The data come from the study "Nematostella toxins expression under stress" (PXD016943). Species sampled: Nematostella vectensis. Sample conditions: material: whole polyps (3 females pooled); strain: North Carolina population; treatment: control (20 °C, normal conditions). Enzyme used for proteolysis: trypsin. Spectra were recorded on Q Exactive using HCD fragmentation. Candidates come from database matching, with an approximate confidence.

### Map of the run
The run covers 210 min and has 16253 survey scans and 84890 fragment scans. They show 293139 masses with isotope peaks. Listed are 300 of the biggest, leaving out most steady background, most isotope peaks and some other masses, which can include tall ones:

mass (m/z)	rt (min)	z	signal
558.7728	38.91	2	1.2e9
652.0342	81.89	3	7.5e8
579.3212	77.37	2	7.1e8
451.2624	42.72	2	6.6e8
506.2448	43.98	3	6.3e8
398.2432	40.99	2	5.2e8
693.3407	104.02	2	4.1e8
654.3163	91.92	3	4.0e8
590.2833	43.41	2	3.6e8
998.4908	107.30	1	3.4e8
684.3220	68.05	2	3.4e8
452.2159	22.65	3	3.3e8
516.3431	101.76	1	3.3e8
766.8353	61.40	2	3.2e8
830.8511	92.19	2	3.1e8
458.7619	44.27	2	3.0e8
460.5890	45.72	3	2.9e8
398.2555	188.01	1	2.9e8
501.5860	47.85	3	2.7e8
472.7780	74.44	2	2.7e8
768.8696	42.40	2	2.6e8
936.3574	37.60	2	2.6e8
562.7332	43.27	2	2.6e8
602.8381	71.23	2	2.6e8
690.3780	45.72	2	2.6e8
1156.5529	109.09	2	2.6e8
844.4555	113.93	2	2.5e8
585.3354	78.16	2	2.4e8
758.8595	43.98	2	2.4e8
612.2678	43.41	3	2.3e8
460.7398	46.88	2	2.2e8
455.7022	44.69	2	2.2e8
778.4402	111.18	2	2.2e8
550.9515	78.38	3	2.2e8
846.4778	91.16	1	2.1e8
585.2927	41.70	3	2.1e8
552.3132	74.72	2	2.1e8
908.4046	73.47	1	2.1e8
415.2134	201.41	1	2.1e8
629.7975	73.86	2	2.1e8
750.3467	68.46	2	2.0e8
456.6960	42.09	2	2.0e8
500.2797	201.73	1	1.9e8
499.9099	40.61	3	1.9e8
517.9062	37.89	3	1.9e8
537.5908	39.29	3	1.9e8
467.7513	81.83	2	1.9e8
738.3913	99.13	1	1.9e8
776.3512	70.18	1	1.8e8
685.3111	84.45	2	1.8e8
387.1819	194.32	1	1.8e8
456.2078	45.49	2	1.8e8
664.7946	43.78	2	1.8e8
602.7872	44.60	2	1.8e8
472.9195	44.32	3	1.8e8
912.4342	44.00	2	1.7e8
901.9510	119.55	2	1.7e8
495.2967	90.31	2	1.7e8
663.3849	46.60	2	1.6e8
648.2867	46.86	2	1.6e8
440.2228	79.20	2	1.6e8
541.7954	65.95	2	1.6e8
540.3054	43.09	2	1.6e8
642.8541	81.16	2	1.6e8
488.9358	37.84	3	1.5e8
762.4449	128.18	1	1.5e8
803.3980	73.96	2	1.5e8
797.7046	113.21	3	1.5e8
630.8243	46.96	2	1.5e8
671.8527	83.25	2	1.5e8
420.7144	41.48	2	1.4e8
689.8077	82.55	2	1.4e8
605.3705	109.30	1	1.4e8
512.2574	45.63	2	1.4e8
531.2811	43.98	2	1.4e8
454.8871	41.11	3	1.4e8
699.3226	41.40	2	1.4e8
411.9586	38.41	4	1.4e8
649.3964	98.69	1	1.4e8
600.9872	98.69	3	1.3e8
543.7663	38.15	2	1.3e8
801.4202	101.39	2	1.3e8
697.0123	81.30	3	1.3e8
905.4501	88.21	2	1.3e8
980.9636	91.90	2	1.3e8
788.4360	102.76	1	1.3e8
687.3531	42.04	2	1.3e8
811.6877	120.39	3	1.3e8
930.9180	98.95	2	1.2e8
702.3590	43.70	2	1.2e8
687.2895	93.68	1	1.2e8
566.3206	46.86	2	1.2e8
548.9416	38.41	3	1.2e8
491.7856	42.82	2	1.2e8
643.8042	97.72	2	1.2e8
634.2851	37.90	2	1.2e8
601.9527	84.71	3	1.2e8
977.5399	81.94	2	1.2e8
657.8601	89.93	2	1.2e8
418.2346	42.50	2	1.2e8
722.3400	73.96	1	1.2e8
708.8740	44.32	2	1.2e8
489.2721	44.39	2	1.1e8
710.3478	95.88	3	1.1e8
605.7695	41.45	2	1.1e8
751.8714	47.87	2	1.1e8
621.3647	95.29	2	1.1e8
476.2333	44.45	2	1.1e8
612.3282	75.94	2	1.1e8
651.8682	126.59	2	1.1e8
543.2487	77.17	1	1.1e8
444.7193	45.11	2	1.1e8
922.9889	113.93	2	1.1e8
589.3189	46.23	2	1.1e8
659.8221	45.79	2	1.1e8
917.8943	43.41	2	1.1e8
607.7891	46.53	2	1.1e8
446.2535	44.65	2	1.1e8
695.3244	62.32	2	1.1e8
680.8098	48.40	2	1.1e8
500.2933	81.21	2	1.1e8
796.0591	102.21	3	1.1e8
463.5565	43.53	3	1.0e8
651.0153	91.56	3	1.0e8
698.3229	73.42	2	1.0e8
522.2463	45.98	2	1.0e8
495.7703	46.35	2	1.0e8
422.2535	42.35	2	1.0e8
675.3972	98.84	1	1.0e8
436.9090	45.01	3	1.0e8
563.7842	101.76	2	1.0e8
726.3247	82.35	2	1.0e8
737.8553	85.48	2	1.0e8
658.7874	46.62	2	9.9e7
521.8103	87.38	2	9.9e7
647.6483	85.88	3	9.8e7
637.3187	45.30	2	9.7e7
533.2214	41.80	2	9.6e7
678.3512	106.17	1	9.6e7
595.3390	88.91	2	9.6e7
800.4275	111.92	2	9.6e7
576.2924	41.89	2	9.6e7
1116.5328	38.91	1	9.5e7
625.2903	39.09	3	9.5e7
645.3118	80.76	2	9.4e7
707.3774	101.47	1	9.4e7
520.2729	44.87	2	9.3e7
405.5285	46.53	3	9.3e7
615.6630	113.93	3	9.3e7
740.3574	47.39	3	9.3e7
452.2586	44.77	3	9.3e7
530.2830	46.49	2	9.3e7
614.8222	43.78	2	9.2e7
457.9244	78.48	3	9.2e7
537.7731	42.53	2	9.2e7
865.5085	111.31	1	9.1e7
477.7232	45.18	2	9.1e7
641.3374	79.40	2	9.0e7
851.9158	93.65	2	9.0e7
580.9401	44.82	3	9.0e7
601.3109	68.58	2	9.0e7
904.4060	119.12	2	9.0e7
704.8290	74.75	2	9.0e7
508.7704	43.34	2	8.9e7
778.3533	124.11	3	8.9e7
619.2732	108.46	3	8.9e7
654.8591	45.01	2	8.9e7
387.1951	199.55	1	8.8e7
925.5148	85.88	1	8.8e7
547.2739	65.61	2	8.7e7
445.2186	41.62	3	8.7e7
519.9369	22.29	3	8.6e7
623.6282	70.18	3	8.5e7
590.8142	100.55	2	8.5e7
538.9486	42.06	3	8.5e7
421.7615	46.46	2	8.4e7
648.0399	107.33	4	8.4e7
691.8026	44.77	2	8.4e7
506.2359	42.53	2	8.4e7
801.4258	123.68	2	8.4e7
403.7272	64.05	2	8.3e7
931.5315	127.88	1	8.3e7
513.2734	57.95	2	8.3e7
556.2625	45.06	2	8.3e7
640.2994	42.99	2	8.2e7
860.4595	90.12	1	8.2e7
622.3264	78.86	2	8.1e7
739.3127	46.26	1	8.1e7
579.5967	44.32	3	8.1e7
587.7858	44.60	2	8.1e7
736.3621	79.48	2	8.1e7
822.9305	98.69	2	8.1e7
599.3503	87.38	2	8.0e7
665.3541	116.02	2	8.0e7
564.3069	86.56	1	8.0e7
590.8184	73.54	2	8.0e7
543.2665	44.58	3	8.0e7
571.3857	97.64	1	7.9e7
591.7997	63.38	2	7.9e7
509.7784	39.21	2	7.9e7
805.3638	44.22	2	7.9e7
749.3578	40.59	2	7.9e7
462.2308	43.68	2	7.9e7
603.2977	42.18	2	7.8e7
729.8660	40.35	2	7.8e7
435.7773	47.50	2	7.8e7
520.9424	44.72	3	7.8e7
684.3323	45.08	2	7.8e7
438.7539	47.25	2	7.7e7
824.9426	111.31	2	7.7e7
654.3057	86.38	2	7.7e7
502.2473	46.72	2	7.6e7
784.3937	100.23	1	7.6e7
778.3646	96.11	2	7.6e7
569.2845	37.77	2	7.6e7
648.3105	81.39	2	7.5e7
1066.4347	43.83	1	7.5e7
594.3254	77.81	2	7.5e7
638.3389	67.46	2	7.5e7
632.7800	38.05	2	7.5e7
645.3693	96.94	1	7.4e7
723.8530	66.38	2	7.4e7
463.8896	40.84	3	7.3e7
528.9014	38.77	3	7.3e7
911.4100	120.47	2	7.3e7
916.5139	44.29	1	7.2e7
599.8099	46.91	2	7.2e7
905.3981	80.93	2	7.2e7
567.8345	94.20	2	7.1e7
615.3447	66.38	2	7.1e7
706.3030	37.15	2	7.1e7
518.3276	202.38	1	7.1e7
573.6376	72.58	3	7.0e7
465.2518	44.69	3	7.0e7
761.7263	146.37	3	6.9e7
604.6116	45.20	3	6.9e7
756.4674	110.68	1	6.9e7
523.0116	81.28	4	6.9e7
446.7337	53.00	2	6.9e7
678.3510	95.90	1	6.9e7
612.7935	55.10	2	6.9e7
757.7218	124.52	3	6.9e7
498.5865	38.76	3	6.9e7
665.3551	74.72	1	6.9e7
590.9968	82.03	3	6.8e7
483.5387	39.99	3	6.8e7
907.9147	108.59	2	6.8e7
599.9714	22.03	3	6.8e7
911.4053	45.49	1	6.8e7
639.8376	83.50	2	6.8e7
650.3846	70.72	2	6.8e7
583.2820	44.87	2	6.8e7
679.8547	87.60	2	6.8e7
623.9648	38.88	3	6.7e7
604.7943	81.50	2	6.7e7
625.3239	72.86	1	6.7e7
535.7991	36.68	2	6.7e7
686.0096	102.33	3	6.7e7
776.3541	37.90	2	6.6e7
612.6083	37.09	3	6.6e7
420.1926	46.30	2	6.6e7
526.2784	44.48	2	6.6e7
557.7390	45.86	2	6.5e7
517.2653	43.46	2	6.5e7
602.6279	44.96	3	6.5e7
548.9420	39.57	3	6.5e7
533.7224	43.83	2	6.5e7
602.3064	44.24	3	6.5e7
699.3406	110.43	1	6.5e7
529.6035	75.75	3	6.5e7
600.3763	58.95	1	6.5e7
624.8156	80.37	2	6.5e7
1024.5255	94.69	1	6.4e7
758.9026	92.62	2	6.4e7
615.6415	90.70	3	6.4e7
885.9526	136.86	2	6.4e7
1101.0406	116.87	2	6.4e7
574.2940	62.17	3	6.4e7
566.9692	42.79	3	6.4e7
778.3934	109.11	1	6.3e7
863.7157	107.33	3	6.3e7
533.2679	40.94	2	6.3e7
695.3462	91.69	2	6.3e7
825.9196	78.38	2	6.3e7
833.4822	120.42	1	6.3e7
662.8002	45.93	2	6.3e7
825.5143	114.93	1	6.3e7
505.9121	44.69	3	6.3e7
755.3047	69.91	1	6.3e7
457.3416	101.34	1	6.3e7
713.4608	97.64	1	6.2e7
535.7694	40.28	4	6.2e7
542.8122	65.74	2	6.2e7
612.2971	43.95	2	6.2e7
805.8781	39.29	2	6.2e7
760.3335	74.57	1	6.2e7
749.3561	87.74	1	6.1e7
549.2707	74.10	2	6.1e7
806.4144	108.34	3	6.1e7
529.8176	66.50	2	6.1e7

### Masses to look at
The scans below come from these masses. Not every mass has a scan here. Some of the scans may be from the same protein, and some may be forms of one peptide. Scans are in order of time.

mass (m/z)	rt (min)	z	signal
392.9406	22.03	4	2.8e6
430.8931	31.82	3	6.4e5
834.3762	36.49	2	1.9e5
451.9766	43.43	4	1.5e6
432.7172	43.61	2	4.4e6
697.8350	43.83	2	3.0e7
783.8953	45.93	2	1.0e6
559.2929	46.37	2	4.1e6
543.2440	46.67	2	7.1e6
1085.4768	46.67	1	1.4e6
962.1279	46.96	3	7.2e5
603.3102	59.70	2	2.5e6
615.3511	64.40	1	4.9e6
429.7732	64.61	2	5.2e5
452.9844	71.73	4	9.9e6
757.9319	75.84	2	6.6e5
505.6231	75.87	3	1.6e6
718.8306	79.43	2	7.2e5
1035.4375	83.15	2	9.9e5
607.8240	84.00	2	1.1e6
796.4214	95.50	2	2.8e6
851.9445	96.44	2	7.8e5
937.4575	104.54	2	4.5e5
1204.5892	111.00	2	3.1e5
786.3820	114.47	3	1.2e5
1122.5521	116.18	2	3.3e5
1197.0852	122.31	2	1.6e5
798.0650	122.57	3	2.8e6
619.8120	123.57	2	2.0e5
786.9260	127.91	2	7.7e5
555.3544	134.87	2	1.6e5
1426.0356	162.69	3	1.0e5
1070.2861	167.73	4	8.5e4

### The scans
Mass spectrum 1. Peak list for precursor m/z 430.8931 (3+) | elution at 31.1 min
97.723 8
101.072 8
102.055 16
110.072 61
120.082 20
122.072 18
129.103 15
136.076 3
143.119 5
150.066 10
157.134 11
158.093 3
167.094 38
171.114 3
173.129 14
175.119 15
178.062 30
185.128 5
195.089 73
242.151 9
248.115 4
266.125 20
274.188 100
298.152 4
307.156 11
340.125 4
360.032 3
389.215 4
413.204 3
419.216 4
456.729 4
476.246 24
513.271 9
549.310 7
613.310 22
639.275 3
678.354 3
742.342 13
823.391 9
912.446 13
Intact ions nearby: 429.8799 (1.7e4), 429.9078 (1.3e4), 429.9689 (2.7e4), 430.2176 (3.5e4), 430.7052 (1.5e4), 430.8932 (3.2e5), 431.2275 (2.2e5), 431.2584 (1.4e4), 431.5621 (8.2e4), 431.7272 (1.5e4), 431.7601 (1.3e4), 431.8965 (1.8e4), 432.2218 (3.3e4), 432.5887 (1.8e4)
Ion assignments: [(274.188, "y2"), (195.089, "b2"), (110.072, "immonium H"), (167.094, "a2"), (476.246, "y4"), (613.310, "y5"), (266.125, "b3"), (102.055, "immonium E"), (175.119, "y1"), (912.446, "y8"), (742.342, "y6"), (157.134, "internal AL-CO"), (307.156, "y5²⁺"), (242.151, "internal ALG"), (513.271, "y9²⁺"), (549.310, "b6"), (143.119, "internal LG-CO"), (185.128, "internal AL"), (456.729, "y8²⁺"), (340.125, "internal HSD"), (419.216, "y7-H2O²⁺"), (298.152, "y5-H2O²⁺"), (389.215, "y3"), (248.115, "b3-H2O"), (678.354, "b7"), (158.093, "y1-NH3"), (171.114, "internal LG")]
Proposed sequence: GHALGLEHSDVR, 99%
From: Peptidase metallopeptidase domain-containing protein (NEMVEDRAFT_v1g82725, A7RIQ1)

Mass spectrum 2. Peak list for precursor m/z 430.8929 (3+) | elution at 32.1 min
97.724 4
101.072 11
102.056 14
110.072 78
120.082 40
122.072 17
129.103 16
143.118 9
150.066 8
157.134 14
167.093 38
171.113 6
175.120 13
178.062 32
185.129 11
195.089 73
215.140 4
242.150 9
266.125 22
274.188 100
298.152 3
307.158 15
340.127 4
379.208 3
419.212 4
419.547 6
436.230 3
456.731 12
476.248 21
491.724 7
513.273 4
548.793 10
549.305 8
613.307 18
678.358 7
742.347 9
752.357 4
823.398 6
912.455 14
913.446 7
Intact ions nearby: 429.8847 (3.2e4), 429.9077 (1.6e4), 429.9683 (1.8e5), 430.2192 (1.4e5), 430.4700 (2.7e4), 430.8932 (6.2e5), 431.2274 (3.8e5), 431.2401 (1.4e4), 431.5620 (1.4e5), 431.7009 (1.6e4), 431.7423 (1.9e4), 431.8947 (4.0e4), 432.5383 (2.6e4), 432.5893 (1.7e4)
Same precursor as scan 1. The peaks in common include scan 1's y2, y4, y5, y5²⁺, y6, y8, y8²⁺ and y9²⁺.
Ion assignments: [(274.188, "y2"), (110.072, "immonium H"), (195.089, "b2"), (167.093, "a2"), (266.125, "b3"), (476.248, "y4"), (613.307, "y5"), (307.158, "y5²⁺"), (157.134, "internal AL-CO"), (102.056, "immonium E"), (912.455, "y8"), (175.120, "y1"), (456.731, "y8²⁺"), (185.129, "internal AL"), (548.793, "y10²⁺"), (742.347, "y6"), (242.150, "internal ALG"), (143.118, "internal LG-CO"), (678.358, "b7"), (171.113, "internal LG"), (340.127, "internal HSD"), (513.273, "y9²⁺"), (419.212, "y7-H2O²⁺"), (436.230, "b5"), (379.208, "b4"), (298.152, "y5-H2O²⁺")]
Proposed sequence: GHALGLEHSDVR, 99%
From: Peptidase metallopeptidase domain-containing protein (NEMVEDRAFT_v1g82725, A7RIQ1)

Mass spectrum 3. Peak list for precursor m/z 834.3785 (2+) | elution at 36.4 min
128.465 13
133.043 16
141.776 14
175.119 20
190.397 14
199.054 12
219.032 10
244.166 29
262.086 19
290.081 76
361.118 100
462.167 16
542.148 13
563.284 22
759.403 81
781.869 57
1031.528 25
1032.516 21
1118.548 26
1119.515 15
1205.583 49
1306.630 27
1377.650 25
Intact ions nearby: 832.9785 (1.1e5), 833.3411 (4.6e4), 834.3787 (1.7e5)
Ion assignments: [(361.118, "b3"), (759.403, "y7"), (290.081, "b2"), (1205.583, "y12"), (1306.630, "y13"), (1118.548, "y11"), (1377.650, "y14"), (563.284, "y5"), (175.119, "y1"), (262.086, "a2"), (133.043, "a1"), (462.167, "b4")]
Proposed sequence: C[Carbamidomethyl]EATSSGSQPVSAETR as its M+1 isotope, 99%
From: Neogenin/DCC (A0A0A7LUI7)

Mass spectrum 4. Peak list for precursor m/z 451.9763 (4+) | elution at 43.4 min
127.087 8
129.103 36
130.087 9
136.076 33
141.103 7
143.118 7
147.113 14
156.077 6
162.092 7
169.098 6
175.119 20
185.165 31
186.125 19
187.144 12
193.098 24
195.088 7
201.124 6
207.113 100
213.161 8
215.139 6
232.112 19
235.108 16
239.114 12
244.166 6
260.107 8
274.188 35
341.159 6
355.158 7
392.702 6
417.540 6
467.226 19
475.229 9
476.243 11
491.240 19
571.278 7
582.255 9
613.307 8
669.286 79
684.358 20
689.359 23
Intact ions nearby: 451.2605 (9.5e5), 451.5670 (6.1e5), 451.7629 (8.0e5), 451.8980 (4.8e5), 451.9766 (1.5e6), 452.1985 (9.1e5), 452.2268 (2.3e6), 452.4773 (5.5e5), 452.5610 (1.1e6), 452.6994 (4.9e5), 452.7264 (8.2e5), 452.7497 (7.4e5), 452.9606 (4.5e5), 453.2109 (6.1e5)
Against scan 1, the neutral mass is about 514.22 Da heavier. Recurring here: that scan's y1, y2, y4 and y5.
Ion assignments: [(274.188, "y2"), (175.119, "y1"), (239.114, "b2"), (476.243, "y4"), (613.307, "y5"), (355.158, "b6²⁺")]
Proposed sequence: THEFGHALGLEHSDVR, 85% / another sequence or form, 15%
From: Peptidase metallopeptidase domain-containing protein (NEMVEDRAFT_v1g82725, A7RIQ1)

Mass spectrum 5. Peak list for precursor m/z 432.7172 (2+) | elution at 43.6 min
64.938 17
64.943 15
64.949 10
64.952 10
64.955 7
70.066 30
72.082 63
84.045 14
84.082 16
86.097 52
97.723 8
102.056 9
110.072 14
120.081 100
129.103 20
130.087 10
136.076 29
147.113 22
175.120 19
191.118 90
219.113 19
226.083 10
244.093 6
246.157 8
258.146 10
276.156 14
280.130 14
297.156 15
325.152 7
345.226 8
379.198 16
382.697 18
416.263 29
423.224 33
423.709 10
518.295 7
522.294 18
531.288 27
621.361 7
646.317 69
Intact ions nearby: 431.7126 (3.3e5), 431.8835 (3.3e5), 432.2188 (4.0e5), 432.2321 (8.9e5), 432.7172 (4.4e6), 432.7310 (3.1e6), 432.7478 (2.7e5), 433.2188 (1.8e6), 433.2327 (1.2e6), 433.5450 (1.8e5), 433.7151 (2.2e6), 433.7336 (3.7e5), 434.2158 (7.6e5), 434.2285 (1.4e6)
Ion assignments: [(120.081, "immonium F"), (191.118, "a2"), (646.317, "y6"), (72.082, "immonium V"), (416.263, "y4"), (531.288, "y5"), (175.120, "y1"), (219.113, "b2"), (423.709, "prec-H2O²⁺"), (345.226, "y3"), (246.157, "y2")]
Proposed sequence: AFDDAVAR, 99%
From: Adenylate kinase (NEMVEDRAFT_v1g140375, A7T0G9)

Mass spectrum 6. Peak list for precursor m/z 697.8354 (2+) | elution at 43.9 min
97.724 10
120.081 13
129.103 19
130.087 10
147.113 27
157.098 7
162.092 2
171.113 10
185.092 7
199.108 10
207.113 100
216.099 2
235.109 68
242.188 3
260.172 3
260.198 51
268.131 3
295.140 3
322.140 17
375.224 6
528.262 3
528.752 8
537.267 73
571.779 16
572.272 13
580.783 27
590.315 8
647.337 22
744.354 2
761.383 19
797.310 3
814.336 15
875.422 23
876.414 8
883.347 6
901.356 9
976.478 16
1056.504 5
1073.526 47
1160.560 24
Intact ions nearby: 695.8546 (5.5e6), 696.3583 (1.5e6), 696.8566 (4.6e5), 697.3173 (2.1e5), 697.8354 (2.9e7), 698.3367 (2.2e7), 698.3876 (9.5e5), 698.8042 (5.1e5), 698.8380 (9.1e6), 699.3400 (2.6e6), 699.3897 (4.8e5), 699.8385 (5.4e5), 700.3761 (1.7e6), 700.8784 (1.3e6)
Ion assignments: [(207.113, "a2"), (537.267, "y11²⁺"), (235.109, "b2"), (260.198, "y2"), (1073.526, "y11"), (147.113, "y1"), (580.783, "y12²⁺"), (1160.560, "y12"), (875.422, "y9"), (647.337, "y7"), (129.103, "y1-H2O"), (761.383, "y8"), (322.140, "b3"), (571.779, "y12-H2O²⁺"), (976.478, "y10"), (572.272, "y12-NH3²⁺"), (120.081, "immonium F"), (171.113, "internal PT-CO"), (130.087, "y1-NH3"), (199.108, "internal PT"), (528.752, "y11-NH3²⁺"), (590.315, "y6"), (157.098, "internal SP-CO"), (185.092, "internal SP"), (375.224, "y3"), (1056.504, "y11-NH3"), (242.188, "y2-H2O"), (528.262, "y11-H2O²⁺"), (216.099, "internal TN"), (744.354, "y8-NH3")]
Proposed sequence: SFSPTNNGGSADIK, 99%
From: Peptidase metallopeptidase domain-containing protein (NEMVEDRAFT_v1g82725, A7RIQ1)

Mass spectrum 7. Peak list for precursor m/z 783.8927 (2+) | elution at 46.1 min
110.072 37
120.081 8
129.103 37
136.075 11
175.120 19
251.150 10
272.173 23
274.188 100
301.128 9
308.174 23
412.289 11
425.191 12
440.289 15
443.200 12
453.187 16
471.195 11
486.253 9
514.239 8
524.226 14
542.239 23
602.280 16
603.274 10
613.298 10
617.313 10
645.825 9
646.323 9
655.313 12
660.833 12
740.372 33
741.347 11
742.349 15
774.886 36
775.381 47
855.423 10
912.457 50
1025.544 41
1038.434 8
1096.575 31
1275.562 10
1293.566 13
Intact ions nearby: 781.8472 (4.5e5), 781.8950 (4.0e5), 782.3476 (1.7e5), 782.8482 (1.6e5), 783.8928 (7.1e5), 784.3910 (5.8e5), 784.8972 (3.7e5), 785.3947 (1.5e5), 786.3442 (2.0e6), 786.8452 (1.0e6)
Compared with scan 4, the neutral mass is about 238.11 Da lighter. Shared peaks include scan 4's y1, y2 and y5.
Ion assignments: [(274.188, "y2"), (912.457, "y8"), (775.381, "prec-NH3²⁺"), (1025.544, "y9"), (110.072, "immonium H"), (774.886, "prec-H2O²⁺"), (1096.575, "y10"), (542.239, "b5"), (175.120, "y1"), (453.187, "b4-H2O"), (742.349, "y6"), (524.226, "b5-H2O"), (1293.566, "b12"), (655.313, "b6"), (443.200, "a4"), (471.195, "b4"), (855.423, "y7"), (1275.562, "b12-H2O"), (617.313, "y11²⁺"), (613.298, "y5"), (646.323, "y12²⁺ isotope"), (645.825, "y12²⁺"), (120.081, "immonium F"), (514.239, "a5")]
Proposed sequence: EFGHALGLEHSDVR, 99%
From: Peptidase metallopeptidase domain-containing protein (NEMVEDRAFT_v1g82725, A7RIQ1)

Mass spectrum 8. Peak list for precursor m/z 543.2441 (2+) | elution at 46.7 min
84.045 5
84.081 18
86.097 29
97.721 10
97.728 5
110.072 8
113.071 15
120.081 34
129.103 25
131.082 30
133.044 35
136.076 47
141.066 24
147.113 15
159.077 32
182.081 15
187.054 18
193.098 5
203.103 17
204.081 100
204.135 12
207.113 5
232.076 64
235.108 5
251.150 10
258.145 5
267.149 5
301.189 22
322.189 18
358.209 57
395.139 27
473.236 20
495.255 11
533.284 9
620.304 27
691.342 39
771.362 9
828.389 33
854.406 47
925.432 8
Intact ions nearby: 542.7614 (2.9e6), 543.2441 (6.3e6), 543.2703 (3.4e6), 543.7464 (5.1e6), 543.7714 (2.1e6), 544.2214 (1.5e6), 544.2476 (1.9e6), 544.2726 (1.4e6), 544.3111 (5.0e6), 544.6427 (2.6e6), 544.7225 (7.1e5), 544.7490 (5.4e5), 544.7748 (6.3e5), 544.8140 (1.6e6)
Ion assignments: [(204.081, "a2"), (232.076, "b2"), (358.209, "y4"), (854.406, "y8"), (136.076, "immonium Y"), (691.342, "y7"), (133.044, "a1"), (120.081, "immonium F"), (395.139, "b3"), (620.304, "y6"), (129.103, "y1-H2O"), (301.189, "y3"), (473.236, "y5"), (84.081, "immonium K-NH3"), (147.113, "y1"), (204.135, "y2"), (207.113, "internal AY-CO"), (235.108, "internal AY")]
Proposed sequence: C[Carbamidomethyl]AYAFDGPGK, 99%
From: Peptidase metallopeptidase domain-containing protein (NEMVEDRAFT_v1g82725, A7RIQ1)

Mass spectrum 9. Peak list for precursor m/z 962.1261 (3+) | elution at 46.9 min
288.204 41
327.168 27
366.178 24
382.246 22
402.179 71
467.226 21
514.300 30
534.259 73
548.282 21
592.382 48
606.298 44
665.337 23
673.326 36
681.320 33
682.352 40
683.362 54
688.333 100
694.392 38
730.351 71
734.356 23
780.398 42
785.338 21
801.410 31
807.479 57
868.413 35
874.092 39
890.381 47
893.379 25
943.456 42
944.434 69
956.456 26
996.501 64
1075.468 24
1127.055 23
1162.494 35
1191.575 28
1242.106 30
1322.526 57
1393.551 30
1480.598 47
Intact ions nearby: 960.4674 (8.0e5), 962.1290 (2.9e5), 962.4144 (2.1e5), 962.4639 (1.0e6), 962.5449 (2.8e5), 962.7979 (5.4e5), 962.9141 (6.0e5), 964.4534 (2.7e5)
Ion assignments: [(402.179, "b3"), (996.501, "y17²⁺"), (682.352, "y6-H2O"), (874.092, "y22³⁺"), (801.410, "y7"), (514.300, "y4"), (1242.106, "y21²⁺"), (1191.575, "y20²⁺"), (956.456, "prec-NH3³⁺"), (893.379, "b7"), (1127.055, "y19²⁺")]
Proposed sequence: TYHTEFNPPKEHMKDDITGEPLER, 90%
From: Adenylate kinase (NEMVEDRAFT_v1g140375, A7T0G9)

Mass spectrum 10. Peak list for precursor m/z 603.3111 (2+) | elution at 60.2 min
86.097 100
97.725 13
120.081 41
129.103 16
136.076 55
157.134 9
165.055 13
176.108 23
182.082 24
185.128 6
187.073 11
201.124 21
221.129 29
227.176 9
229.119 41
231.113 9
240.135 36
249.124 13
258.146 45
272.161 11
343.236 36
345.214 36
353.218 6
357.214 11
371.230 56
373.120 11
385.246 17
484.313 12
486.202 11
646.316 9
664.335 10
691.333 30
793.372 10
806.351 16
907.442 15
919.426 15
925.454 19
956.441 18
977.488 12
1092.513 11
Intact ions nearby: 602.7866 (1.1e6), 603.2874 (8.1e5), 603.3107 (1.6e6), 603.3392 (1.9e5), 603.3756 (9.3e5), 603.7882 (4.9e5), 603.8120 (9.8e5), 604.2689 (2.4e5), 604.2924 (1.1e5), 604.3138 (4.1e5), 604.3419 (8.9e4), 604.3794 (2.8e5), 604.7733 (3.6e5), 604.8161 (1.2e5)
Ion assignments: [(86.097, "immonium L/I"), (136.076, "immonium Y"), (258.146, "b5²⁺"), (229.119, "b2"), (691.333, "y6"), (182.082, "y1"), (201.124, "a2"), (925.454, "b9"), (907.442, "b9-H2O"), (977.488, "y9"), (272.161, "a3"), (1092.513, "y10"), (187.073, "internal DA")]
Proposed sequence: IDASKPPDTVY, 99%
From: Adenylate kinase (NEMVEDRAFT_v1g140375, A7T0G9)

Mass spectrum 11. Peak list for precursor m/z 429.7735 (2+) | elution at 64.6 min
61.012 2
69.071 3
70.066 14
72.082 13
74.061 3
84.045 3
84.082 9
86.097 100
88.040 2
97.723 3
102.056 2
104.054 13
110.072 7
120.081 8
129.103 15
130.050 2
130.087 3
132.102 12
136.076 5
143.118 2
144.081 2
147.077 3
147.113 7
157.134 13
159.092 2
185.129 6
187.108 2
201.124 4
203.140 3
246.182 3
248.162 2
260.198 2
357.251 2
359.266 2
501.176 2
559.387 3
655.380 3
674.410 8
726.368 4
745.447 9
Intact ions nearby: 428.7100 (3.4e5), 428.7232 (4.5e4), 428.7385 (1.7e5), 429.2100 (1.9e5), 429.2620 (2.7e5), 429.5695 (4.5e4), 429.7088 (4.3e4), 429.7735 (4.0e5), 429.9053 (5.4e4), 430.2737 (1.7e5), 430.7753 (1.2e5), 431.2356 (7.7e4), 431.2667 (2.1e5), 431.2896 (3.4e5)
Ion assignments: [(86.097, "immonium L/I"), (129.103, "y1-H2O"), (72.082, "immonium V"), (157.134, "a2"), (745.447, "y7"), (84.082, "immonium K-NH3"), (674.410, "y6"), (147.113, "y1"), (185.129, "b2"), (201.124, "internal SL"), (130.087, "y1-NH3"), (246.182, "y2"), (559.387, "y5"), (359.266, "y3"), (88.040, "immonium D")]
Proposed sequence: IADSLLVK, 99%
From: Adenylate kinase (NEMVEDRAFT_v1g140375, A7T0G9)

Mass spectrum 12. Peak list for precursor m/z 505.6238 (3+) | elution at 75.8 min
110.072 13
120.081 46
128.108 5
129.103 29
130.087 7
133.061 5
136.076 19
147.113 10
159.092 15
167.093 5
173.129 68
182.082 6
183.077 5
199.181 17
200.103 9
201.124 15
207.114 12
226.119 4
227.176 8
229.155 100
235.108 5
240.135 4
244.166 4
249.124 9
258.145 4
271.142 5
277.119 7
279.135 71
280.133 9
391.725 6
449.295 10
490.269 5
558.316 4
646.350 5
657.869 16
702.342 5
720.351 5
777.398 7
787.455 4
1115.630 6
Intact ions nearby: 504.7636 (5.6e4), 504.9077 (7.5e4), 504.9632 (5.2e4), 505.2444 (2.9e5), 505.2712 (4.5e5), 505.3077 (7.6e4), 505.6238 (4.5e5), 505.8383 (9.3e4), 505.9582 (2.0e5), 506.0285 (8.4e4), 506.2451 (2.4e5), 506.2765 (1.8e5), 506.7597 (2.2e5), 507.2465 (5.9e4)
Ion assignments: [(173.129, "a2"), (129.103, "y1-H2O"), (657.869, "y12²⁺"), (201.124, "b2"), (147.113, "y1"), (130.087, "y1-NH3"), (1115.630, "y10"), (271.142, "internal AQA"), (787.455, "y7"), (558.316, "y10²⁺"), (258.145, "y2-H2O"), (244.166, "a3")]
Proposed sequence: TVAQAEKLDGLLEK, 90%
From: Adenylate kinase (NEMVEDRAFT_v1g140375, A7T0G9)

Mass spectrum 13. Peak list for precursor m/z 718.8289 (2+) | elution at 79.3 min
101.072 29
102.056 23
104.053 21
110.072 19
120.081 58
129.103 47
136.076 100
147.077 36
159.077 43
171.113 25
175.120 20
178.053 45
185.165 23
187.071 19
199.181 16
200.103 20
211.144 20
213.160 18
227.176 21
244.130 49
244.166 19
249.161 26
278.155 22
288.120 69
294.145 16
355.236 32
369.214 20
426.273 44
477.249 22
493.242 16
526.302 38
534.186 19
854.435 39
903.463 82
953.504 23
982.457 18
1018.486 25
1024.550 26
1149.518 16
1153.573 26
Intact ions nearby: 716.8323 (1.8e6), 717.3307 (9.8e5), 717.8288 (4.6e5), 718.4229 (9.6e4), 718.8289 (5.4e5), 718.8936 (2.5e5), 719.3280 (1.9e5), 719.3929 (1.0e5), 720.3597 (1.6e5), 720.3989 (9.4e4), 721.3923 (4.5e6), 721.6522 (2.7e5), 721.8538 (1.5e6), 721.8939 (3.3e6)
Ion assignments: [(903.463, "y8"), (288.120, "b3"), (129.103, "y1-H2O"), (159.077, "b2"), (101.072, "immonium Q"), (1018.486, "y9"), (102.056, "immonium E"), (278.155, "y2"), (477.249, "y4"), (104.053, "immonium M"), (534.186, "b5"), (1149.518, "y10")]
Proposed sequence: TGEMDPDTIAQMK, 99%
From: Peptidase metallopeptidase domain-containing protein (NEMVEDRAFT_v1g82725, A7RIQ1)

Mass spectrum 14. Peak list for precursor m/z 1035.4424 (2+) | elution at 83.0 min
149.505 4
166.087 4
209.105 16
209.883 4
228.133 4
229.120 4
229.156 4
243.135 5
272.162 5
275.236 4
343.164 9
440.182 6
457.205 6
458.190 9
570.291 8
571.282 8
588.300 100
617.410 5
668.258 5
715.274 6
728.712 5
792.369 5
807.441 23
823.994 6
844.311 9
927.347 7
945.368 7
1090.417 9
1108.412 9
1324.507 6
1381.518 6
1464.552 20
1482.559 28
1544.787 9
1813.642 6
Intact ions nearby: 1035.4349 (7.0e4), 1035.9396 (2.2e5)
Ion assignments: [(588.300, "y6"), (1482.559, "b13"), (1464.552, "b13-H2O"), (209.105, "b2"), (343.164, "internal GTPS"), (1090.417, "b9-H2O"), (844.311, "b7"), (1108.412, "b9"), (570.291, "y6-H2O"), (571.282, "y6-NH3"), (927.347, "b8-H2O"), (945.368, "b8"), (1381.518, "b12"), (457.205, "internal PSGTN"), (715.274, "b6"), (1324.507, "b11"), (228.133, "y2-H2O"), (229.120, "y2-NH3")]
Proposed sequence: AHFDEDETYTDGTPSGTNL, 90%
From: Peptidase metallopeptidase domain-containing protein (NEMVEDRAFT_v1g82725, A7RIQ1)

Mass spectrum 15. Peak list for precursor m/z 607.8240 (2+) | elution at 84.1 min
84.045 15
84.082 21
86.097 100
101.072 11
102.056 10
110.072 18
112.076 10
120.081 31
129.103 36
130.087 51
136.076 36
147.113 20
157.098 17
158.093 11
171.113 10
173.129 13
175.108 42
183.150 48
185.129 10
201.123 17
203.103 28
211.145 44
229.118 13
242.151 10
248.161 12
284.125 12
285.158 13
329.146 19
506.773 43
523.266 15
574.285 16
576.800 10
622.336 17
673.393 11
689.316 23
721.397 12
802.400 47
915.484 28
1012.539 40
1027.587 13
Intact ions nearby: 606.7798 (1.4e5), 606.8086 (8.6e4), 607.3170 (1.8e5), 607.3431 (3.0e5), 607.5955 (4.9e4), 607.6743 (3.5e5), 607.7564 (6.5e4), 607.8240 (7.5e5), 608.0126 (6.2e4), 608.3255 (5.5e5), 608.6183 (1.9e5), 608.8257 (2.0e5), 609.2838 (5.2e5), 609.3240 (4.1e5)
Ion assignments: [(86.097, "immonium L/I"), (130.087, "y1-NH3"), (183.150, "internal PL-CO"), (802.400, "y6"), (211.145, "internal PL"), (506.773, "y8²⁺"), (175.108, "a2"), (1012.539, "y8"), (136.076, "immonium Y"), (129.103, "y1-H2O"), (203.103, "b2"), (915.484, "y7"), (689.316, "y5"), (84.082, "immonium K-NH3"), (147.113, "y1"), (201.123, "internal ID-CO"), (574.285, "y4"), (229.118, "internal ID"), (248.161, "y2")]
Proposed sequence: TTPLIDYYTK, 99%
From: Adenylate kinase (NEMVEDRAFT_v1g140375, A7T0G9)

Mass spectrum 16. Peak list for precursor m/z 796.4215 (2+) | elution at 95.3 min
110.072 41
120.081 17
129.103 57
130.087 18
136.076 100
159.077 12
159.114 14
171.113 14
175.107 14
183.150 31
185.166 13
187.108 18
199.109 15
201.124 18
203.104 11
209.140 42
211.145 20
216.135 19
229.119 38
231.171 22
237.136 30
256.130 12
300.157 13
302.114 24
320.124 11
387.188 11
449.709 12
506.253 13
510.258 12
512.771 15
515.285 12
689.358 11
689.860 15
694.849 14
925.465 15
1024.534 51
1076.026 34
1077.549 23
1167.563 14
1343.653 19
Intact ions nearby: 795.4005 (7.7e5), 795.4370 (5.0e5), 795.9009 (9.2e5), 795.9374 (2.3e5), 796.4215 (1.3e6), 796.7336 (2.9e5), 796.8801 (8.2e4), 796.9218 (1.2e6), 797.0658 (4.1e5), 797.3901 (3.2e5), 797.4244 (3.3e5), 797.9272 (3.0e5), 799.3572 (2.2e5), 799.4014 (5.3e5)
Compared with scan 10, this peptide measures about 386.22 Da heavier. Recurring here: scan 10's b2 and b9. Moved by the same mass: that scan's y6 to 1077.549 (y10 here).
Ion assignments: [(136.076, "immonium Y"), (1024.534, "b10"), (229.119, "b2"), (1077.549, "y10"), (231.171, "y2"), (1343.653, "b13-H2O"), (201.124, "a2"), (512.771, "b10²⁺"), (925.465, "b9"), (300.157, "b3"), (515.285, "b5"), (510.258, "internal PPDTV"), (387.188, "b4")]
Proposed sequence: IDASKPPDTVYSSVL, 99%
From: Adenylate kinase (NEMVEDRAFT_v1g140375, A7T0G9)

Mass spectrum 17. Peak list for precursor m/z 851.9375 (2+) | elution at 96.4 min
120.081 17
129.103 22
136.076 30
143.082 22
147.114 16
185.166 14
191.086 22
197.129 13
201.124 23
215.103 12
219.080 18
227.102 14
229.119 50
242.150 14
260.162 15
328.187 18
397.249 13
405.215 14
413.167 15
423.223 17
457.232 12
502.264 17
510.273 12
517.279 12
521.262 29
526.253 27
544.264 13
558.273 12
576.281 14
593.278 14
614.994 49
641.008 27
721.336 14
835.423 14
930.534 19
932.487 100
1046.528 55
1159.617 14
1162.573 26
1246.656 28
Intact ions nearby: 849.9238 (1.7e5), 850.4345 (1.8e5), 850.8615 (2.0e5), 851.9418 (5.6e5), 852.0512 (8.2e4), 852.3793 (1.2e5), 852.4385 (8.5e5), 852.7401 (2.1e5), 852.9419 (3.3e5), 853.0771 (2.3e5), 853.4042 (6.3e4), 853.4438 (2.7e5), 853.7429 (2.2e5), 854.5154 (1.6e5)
Ion assignments: [(932.487, "y8"), (1046.528, "y9"), (229.119, "b2"), (1246.656, "y11"), (526.253, "b5-H2O"), (201.124, "a2"), (129.103, "y1-H2O"), (328.187, "b3"), (423.223, "y3"), (120.081, "immonium F"), (147.114, "y1"), (405.215, "y3-H2O"), (835.423, "y7"), (1159.617, "y10"), (544.264, "b5"), (215.103, "internal DV"), (510.273, "internal PGQQV"), (457.232, "b4")]
Proposed sequence: IDVESINPGQQVFEK, 90%
From: Phosphotransferase (NEMVEDRAFT_v1g229061, A7RZJ9)

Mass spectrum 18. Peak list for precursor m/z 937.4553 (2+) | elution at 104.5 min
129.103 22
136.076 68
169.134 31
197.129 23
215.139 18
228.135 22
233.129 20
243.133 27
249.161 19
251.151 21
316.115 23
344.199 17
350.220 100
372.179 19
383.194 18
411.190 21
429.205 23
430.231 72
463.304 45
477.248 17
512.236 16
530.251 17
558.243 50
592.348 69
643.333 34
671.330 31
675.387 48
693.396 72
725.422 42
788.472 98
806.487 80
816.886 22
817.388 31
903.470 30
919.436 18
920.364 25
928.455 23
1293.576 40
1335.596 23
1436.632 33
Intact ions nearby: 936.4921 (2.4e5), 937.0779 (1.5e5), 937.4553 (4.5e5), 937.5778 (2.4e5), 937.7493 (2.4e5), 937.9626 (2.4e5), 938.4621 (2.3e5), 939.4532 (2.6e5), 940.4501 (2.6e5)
Ion assignments: [(1436.632, "y13"), (817.388, "y15²⁺ isotope"), (903.470, "y8"), (1335.596, "y12"), (928.455, "prec-H2O²⁺"), (129.103, "y1-H2O"), (816.886, "y15²⁺"), (477.248, "y4")]
Proposed sequence: AGLPVTGEMDPDTIAQMK, 80% / another sequence or form, 20%
From: Peptidase metallopeptidase domain-containing protein (NEMVEDRAFT_v1g82725, A7RIQ1), if the peptide is right

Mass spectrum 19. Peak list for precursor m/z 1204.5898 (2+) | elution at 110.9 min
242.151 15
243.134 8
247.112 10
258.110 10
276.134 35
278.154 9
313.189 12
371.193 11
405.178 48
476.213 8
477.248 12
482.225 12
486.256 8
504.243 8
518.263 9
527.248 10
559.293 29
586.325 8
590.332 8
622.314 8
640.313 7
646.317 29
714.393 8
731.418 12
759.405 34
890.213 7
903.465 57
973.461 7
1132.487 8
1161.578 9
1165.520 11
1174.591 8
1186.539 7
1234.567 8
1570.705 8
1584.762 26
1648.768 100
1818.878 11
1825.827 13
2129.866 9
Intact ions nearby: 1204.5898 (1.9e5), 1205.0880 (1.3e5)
Ion assignments: [(1648.768, "y15"), (903.465, "y8"), (405.178, "b3"), (276.134, "b2"), (759.405, "b7"), (646.317, "b6"), (1584.762, "y15-CH4SO"), (242.151, "internal IAG"), (477.248, "y4"), (313.189, "internal IAQ"), (371.193, "internal QEI"), (1165.520, "y10"), (1818.878, "y17"), (258.110, "internal QE"), (518.263, "b4"), (278.154, "y2"), (590.332, "y5"), (243.134, "internal EI")]
Proposed sequence: FQEIAGLPVTGEM[Oxidation]DPDTIAQMK as its M+1 isotope, 98%
From: Peptidase metallopeptidase domain-containing protein (NEMVEDRAFT_v1g82725, A7RIQ1)

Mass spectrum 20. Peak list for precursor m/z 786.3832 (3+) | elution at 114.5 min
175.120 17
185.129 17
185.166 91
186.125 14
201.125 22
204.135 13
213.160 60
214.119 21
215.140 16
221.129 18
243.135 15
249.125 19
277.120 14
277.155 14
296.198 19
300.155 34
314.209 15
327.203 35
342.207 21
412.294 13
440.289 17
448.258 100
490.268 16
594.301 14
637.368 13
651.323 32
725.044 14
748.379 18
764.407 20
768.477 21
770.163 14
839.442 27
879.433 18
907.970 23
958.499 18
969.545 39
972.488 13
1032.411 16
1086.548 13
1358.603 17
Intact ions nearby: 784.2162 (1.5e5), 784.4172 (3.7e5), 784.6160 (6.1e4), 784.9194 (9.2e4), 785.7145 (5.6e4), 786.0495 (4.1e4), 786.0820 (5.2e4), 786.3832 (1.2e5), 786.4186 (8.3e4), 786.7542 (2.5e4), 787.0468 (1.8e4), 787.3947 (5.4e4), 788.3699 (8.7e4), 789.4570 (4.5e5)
Ion assignments: [(651.323, "y6"), (764.407, "y7"), (748.379, "y14²⁺"), (879.433, "y8"), (175.120, "y1"), (1032.411, "b10"), (594.301, "y5")]
Proposed sequence: RMPDGSESGDFLALDLGGTNFR as its M+2 isotope, 90%
From: Phosphotransferase (NEMVEDRAFT_v1g229061, A7RZJ9)

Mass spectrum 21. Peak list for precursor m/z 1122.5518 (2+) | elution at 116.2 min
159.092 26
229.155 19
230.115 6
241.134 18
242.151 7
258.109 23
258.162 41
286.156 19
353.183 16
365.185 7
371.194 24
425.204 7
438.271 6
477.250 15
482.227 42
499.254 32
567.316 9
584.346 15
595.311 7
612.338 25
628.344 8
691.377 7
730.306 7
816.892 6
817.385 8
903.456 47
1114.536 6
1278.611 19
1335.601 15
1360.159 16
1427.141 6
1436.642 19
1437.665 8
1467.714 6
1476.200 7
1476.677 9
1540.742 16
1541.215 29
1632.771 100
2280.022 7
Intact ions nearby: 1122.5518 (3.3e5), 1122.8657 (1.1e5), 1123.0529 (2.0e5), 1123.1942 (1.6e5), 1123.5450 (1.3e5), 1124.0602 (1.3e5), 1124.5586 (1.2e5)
Ion assignments: [(1632.771, "y15"), (903.456, "y8"), (482.227, "b5-NH3"), (499.254, "b5"), (612.338, "b6"), (371.194, "b3"), (258.109, "b2"), (1436.642, "y13"), (353.183, "b3-H2O"), (477.250, "y4"), (1335.601, "y12"), (584.346, "a6"), (242.151, "internal IAG"), (595.311, "b6-NH3"), (691.377, "y6"), (425.204, "b4-NH3"), (230.115, "a2"), (816.892, "y15²⁺")]
Proposed sequence: QEIAGLPVTGEMDPDTIAQMK, 90%
From: Peptidase metallopeptidase domain-containing protein (NEMVEDRAFT_v1g82725, A7RIQ1)

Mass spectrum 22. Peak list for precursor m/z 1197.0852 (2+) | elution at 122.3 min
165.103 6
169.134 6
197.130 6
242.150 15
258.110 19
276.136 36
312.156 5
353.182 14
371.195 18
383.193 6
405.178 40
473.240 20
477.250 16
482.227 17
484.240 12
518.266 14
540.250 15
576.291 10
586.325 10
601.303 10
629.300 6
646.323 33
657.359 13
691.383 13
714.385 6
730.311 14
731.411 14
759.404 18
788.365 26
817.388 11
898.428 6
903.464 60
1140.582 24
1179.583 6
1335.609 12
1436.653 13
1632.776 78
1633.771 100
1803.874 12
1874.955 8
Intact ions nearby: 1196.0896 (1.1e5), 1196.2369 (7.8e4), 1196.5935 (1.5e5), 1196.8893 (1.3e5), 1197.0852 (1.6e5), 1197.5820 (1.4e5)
Ion assignments: [(1633.771, "y15 isotope"), (1632.776, "y15"), (903.464, "y8"), (405.178, "b3"), (276.136, "b2"), (646.323, "b6"), (258.110, "internal QE"), (759.404, "b7"), (371.195, "internal QEI"), (477.250, "y4"), (242.150, "internal IAG"), (518.266, "b4"), (353.182, "internal QEI-H2O"), (731.411, "a7"), (1436.653, "y13"), (691.383, "y6"), (1335.609, "y12"), (484.240, "internal PVTGE"), (629.300, "b6-NH3"), (169.134, "internal PV-CO"), (197.130, "internal PV")]
Proposed sequence: FQEIAGLPVTGEMDPDTIAQMK as its M+2 isotope, 90%
From: Peptidase metallopeptidase domain-containing protein (NEMVEDRAFT_v1g82725, A7RIQ1)

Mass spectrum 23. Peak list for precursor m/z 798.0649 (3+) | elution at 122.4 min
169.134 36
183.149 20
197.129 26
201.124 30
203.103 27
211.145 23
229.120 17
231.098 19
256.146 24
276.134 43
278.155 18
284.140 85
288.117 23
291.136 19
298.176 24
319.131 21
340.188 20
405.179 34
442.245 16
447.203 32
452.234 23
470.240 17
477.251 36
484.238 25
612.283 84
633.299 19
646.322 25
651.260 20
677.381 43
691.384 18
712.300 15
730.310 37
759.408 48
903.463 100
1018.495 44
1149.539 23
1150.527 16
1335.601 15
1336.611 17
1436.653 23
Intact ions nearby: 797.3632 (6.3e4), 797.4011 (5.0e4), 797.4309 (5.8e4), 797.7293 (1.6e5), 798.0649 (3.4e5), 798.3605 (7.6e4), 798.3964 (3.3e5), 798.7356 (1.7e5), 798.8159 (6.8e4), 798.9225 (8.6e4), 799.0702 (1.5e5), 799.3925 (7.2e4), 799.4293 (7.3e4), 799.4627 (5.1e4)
Ion assignments: [(903.463, "y8"), (759.408, "b7"), (1018.495, "y9"), (276.134, "b2"), (477.251, "y4"), (405.179, "b3"), (646.322, "b6"), (298.176, "internal PVT"), (1149.539, "y10"), (1436.653, "y13"), (452.234, "y8²⁺"), (278.155, "y2"), (691.384, "y6"), (1336.611, "y12 isotope"), (1335.601, "y12")]
Proposed sequence: FQEIAGLPVTGEMDPDTIAQMK as its M+1 isotope, 99%
From: Peptidase metallopeptidase domain-containing protein (NEMVEDRAFT_v1g82725, A7RIQ1)

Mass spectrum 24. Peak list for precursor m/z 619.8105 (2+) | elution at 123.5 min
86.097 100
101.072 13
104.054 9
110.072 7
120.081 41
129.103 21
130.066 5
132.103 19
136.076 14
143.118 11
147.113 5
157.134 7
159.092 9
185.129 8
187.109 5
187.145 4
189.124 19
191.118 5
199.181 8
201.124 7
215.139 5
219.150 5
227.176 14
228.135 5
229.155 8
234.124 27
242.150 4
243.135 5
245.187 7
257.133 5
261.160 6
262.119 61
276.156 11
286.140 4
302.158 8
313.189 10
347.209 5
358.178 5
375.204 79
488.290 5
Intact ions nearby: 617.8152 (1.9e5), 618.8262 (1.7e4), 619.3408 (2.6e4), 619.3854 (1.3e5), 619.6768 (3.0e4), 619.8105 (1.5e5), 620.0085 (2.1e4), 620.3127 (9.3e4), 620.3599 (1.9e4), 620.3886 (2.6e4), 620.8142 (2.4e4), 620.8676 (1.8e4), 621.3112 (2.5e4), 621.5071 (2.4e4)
Ion assignments: [(86.097, "immonium L/I"), (189.124, "y2"), (132.103, "y1"), (136.076, "immonium Y"), (101.072, "immonium Q"), (276.156, "y3"), (313.189, "b3"), (159.092, "immonium W"), (185.129, "b2"), (157.134, "a2")]
Proposed sequence: ALQYWSDVSGL, 60% / another sequence or form, 40%
From: Peptidase metallopeptidase domain-containing protein (NEMVEDRAFT_v1g82725, A7RIQ1), if the peptide is right

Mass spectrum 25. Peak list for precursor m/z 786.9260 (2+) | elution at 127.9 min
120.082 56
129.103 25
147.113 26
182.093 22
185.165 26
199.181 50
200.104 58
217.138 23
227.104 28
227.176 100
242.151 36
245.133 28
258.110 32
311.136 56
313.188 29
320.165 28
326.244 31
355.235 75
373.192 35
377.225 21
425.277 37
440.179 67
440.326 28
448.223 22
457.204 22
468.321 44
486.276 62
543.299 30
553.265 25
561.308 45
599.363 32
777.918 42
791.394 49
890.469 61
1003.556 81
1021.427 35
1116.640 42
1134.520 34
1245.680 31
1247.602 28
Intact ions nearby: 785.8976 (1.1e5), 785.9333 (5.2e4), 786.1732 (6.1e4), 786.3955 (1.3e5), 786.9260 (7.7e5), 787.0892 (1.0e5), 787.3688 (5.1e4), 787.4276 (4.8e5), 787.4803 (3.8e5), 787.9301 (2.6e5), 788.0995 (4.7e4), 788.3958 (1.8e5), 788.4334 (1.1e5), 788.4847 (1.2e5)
Ion assignments: [(1003.556, "y9"), (440.179, "b4-NH3"), (890.469, "y8"), (200.104, "b2"), (311.136, "b3-NH3"), (791.394, "y7"), (777.918, "prec-H2O²⁺"), (1116.640, "y10"), (1245.680, "y11"), (326.244, "internal IIV"), (147.113, "y1"), (553.265, "b5-NH3"), (129.103, "y1-H2O"), (182.093, "b2-H2O"), (457.204, "b4"), (377.225, "y3")]
Proposed sequence: QAQEIIVDLADMVK, 99%
From: Argonaute 2 (U3MH35)

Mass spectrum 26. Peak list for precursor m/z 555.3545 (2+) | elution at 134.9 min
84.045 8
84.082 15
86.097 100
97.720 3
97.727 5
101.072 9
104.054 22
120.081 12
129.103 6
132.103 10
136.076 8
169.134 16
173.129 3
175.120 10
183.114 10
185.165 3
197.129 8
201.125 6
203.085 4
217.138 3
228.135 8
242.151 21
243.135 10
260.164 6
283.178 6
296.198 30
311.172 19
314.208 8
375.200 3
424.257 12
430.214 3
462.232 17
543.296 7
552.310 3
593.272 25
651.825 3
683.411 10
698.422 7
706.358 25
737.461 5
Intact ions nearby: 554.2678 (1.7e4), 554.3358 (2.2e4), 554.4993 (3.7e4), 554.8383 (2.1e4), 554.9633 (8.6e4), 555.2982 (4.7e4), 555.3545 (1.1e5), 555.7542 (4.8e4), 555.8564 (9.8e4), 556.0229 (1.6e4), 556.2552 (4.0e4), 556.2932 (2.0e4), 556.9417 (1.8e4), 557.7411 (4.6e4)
Ion assignments: [(86.097, "immonium L/I"), (296.198, "b3-H2O"), (242.151, "y2-H2O"), (311.172, "internal PGGV"), (424.257, "internal PGGVI"), (183.114, "b2-H2O"), (683.411, "y7"), (132.103, "y1"), (243.135, "y2-NH3"), (101.072, "immonium Q"), (84.045, "immonium Q-NH3"), (314.208, "b3"), (201.125, "b2"), (260.164, "y2"), (737.461, "b8"), (173.129, "a2")]
Proposed sequence: VTLLPGGVIQI, 99%
From: Neogenin/DCC (A0A0A7LUI7)

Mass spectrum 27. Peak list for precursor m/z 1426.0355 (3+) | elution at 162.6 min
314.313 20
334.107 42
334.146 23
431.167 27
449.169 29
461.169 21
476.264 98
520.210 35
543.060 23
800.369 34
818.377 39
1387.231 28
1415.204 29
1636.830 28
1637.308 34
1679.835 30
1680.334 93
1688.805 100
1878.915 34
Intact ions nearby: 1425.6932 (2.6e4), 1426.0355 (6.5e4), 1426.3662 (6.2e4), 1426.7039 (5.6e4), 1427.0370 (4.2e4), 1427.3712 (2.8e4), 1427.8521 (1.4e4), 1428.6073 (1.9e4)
Ion assignments: [(1688.805, "y14"), (476.264, "y4"), (1680.334, "y29²⁺ isotope"), (334.107, "internal M[Oxidation]DA"), (818.377, "b8"), (520.210, "b5"), (800.369, "b8-H2O"), (1679.835, "y29²⁺"), (1415.204, "y24²⁺"), (449.169, "b4"), (431.167, "b4-H2O"), (334.146, "b3")]
Proposed sequence: SVM[Oxidation]DAGQLVSDDLVVELIDDNLTKPEC[Carbamidomethyl]QNGWLLDGFPR as its M+1 isotope, 60% / another sequence or form, 40%
From: Adenylate kinase (NEMVEDRAFT_v1g140375, A7T0G9), if the peptide is right

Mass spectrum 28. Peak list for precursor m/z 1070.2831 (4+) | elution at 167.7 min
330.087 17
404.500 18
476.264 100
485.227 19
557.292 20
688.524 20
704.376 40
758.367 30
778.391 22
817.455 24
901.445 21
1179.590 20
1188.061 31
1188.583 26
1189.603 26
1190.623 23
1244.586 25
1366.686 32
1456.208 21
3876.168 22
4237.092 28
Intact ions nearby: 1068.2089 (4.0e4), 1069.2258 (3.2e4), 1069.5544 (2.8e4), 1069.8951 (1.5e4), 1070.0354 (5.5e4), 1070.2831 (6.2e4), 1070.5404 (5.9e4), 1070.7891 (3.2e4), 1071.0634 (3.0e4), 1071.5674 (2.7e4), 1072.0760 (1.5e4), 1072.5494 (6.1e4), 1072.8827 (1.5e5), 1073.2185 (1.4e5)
Ion assignments: [(476.264, "y4"), (704.376, "y6"), (1188.061, "y20²⁺"), (817.455, "y7"), (1456.208, "y25-NH3²⁺")]
Proposed sequence: SVM[Oxidation]DAGQLVSDDLVVELIDDNLTKPEC[Carbamidomethyl]QNGWLLDGFPR as its M+3 isotope, 55% / another sequence or form, 45%
From: Adenylate kinase (NEMVEDRAFT_v1g140375, A7T0G9), if the peptide is right

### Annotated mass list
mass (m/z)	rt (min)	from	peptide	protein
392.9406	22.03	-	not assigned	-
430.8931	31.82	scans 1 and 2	GHALGLEHSDVR	Peptidase metallopeptidase domain-containing protein (A7RIQ1)
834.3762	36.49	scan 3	C[Carbamidomethyl]EATSSGSQPVSAETR as its M+1 isotope	Neogenin/DCC (A0A0A7LUI7)
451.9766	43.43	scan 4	THEFGHALGLEHSDVR	Peptidase metallopeptidase domain-containing protein (A7RIQ1)
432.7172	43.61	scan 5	AFDDAVAR	Adenylate kinase (A7T0G9)
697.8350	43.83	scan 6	SFSPTNNGGSADIK	Peptidase metallopeptidase domain-containing protein (A7RIQ1)
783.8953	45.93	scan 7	EFGHALGLEHSDVR	Peptidase metallopeptidase domain-containing protein (A7RIQ1)
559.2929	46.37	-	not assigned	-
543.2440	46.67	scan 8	C[Carbamidomethyl]AYAFDGPGK	Peptidase metallopeptidase domain-containing protein (A7RIQ1)
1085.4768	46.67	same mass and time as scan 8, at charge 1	C[Carbamidomethyl]AYAFDGPGK	Peptidase metallopeptidase domain-containing protein (A7RIQ1)
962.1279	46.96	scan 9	TYHTEFNPPKEHMKDDITGEPLER	Adenylate kinase (A7T0G9)
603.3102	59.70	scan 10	IDASKPPDTVY	Adenylate kinase (A7T0G9)
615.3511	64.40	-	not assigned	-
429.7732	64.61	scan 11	IADSLLVK	Adenylate kinase (A7T0G9)
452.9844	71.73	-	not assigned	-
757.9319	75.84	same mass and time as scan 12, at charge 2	TVAQAEKLDGLLEK	Adenylate kinase (A7T0G9)
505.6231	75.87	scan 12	TVAQAEKLDGLLEK	Adenylate kinase (A7T0G9)
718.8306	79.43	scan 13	TGEMDPDTIAQMK	Peptidase metallopeptidase domain-containing protein (A7RIQ1)
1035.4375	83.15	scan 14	AHFDEDETYTDGTPSGTNL	Peptidase metallopeptidase domain-containing protein (A7RIQ1)
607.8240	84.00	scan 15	TTPLIDYYTK	Adenylate kinase (A7T0G9)
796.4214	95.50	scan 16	IDASKPPDTVYSSVL	Adenylate kinase (A7T0G9)
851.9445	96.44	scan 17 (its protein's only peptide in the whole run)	IDVESINPGQQVFEK	Phosphotransferase (A7RZJ9) (rests on one peptide)
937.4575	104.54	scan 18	AGLPVTGEMDPDTIAQMK (uncertain)	Peptidase metallopeptidase domain-containing protein (A7RIQ1), if the peptide is right
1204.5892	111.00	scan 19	FQEIAGLPVTGEM[Oxidation]DPDTIAQMK as its M+1 isotope	Peptidase metallopeptidase domain-containing protein (A7RIQ1)
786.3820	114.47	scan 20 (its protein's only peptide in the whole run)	RMPDGSESGDFLALDLGGTNFR as its M+2 isotope	Phosphotransferase (A7RZJ9) (rests on one peptide)
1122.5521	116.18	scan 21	QEIAGLPVTGEMDPDTIAQMK	Peptidase metallopeptidase domain-containing protein (A7RIQ1)
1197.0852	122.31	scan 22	FQEIAGLPVTGEMDPDTIAQMK as its M+2 isotope	Peptidase metallopeptidase domain-containing protein (A7RIQ1)
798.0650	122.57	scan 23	FQEIAGLPVTGEMDPDTIAQMK as its M+1 isotope	Peptidase metallopeptidase domain-containing protein (A7RIQ1)
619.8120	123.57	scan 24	ALQYWSDVSGL (uncertain)	Peptidase metallopeptidase domain-containing protein (A7RIQ1), if the peptide is right
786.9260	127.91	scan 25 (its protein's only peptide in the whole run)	QAQEIIVDLADMVK	Argonaute 2 (U3MH35) (rests on one peptide)
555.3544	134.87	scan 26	VTLLPGGVIQI	Neogenin/DCC (A0A0A7LUI7)
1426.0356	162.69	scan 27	SVM[Oxidation]DAGQLVSDDLVVELIDDNLTKPEC[Carbamidomethyl]QNGWLLDGFPR as its M+1 isotope (uncertain)	Adenylate kinase (A7T0G9), if the peptide is right
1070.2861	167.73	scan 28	SVM[Oxidation]DAGQLVSDDLVVELIDDNLTKPEC[Carbamidomethyl]QNGWLLDGFPR as its M+3 isotope (uncertain)	Adenylate kinase (A7T0G9), if the peptide is right

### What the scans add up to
- Scans 1, 2, 4, 6, 7, 8, 13, 14, 19, 21, 22 and 23: 9 peptides of Peptidase metallopeptidase domain-containing protein (NEMVEDRAFT_v1g82725, A7RIQ1). These scans cover residues 24-45, 102-115, 132-141, 154-172 and 177-192 of its 222 residues. Scans 18 and 24 may belong here too.
- Scans 3 and 26: 2 peptides of Neogenin/DCC (A0A0A7LUI7). These scans cover residues 186-196 and 309-324 of its 1372 residues.
- Scans 5, 9, 10, 11, 12, 15 and 16: 7 peptides of Adenylate kinase (NEMVEDRAFT_v1g140375, A7T0G9). These scans cover residues 102-115, 128-135, 149-172, 192-201, 208-222 and 224-231 of its 236 residues. Scans 27 and 28 may belong here too.
- Scans 17 and 20: 2 peptides of Phosphotransferase (NEMVEDRAFT_v1g229061, A7RZJ9). These scans cover residues 26-47 and 237-251 of its 414 residues.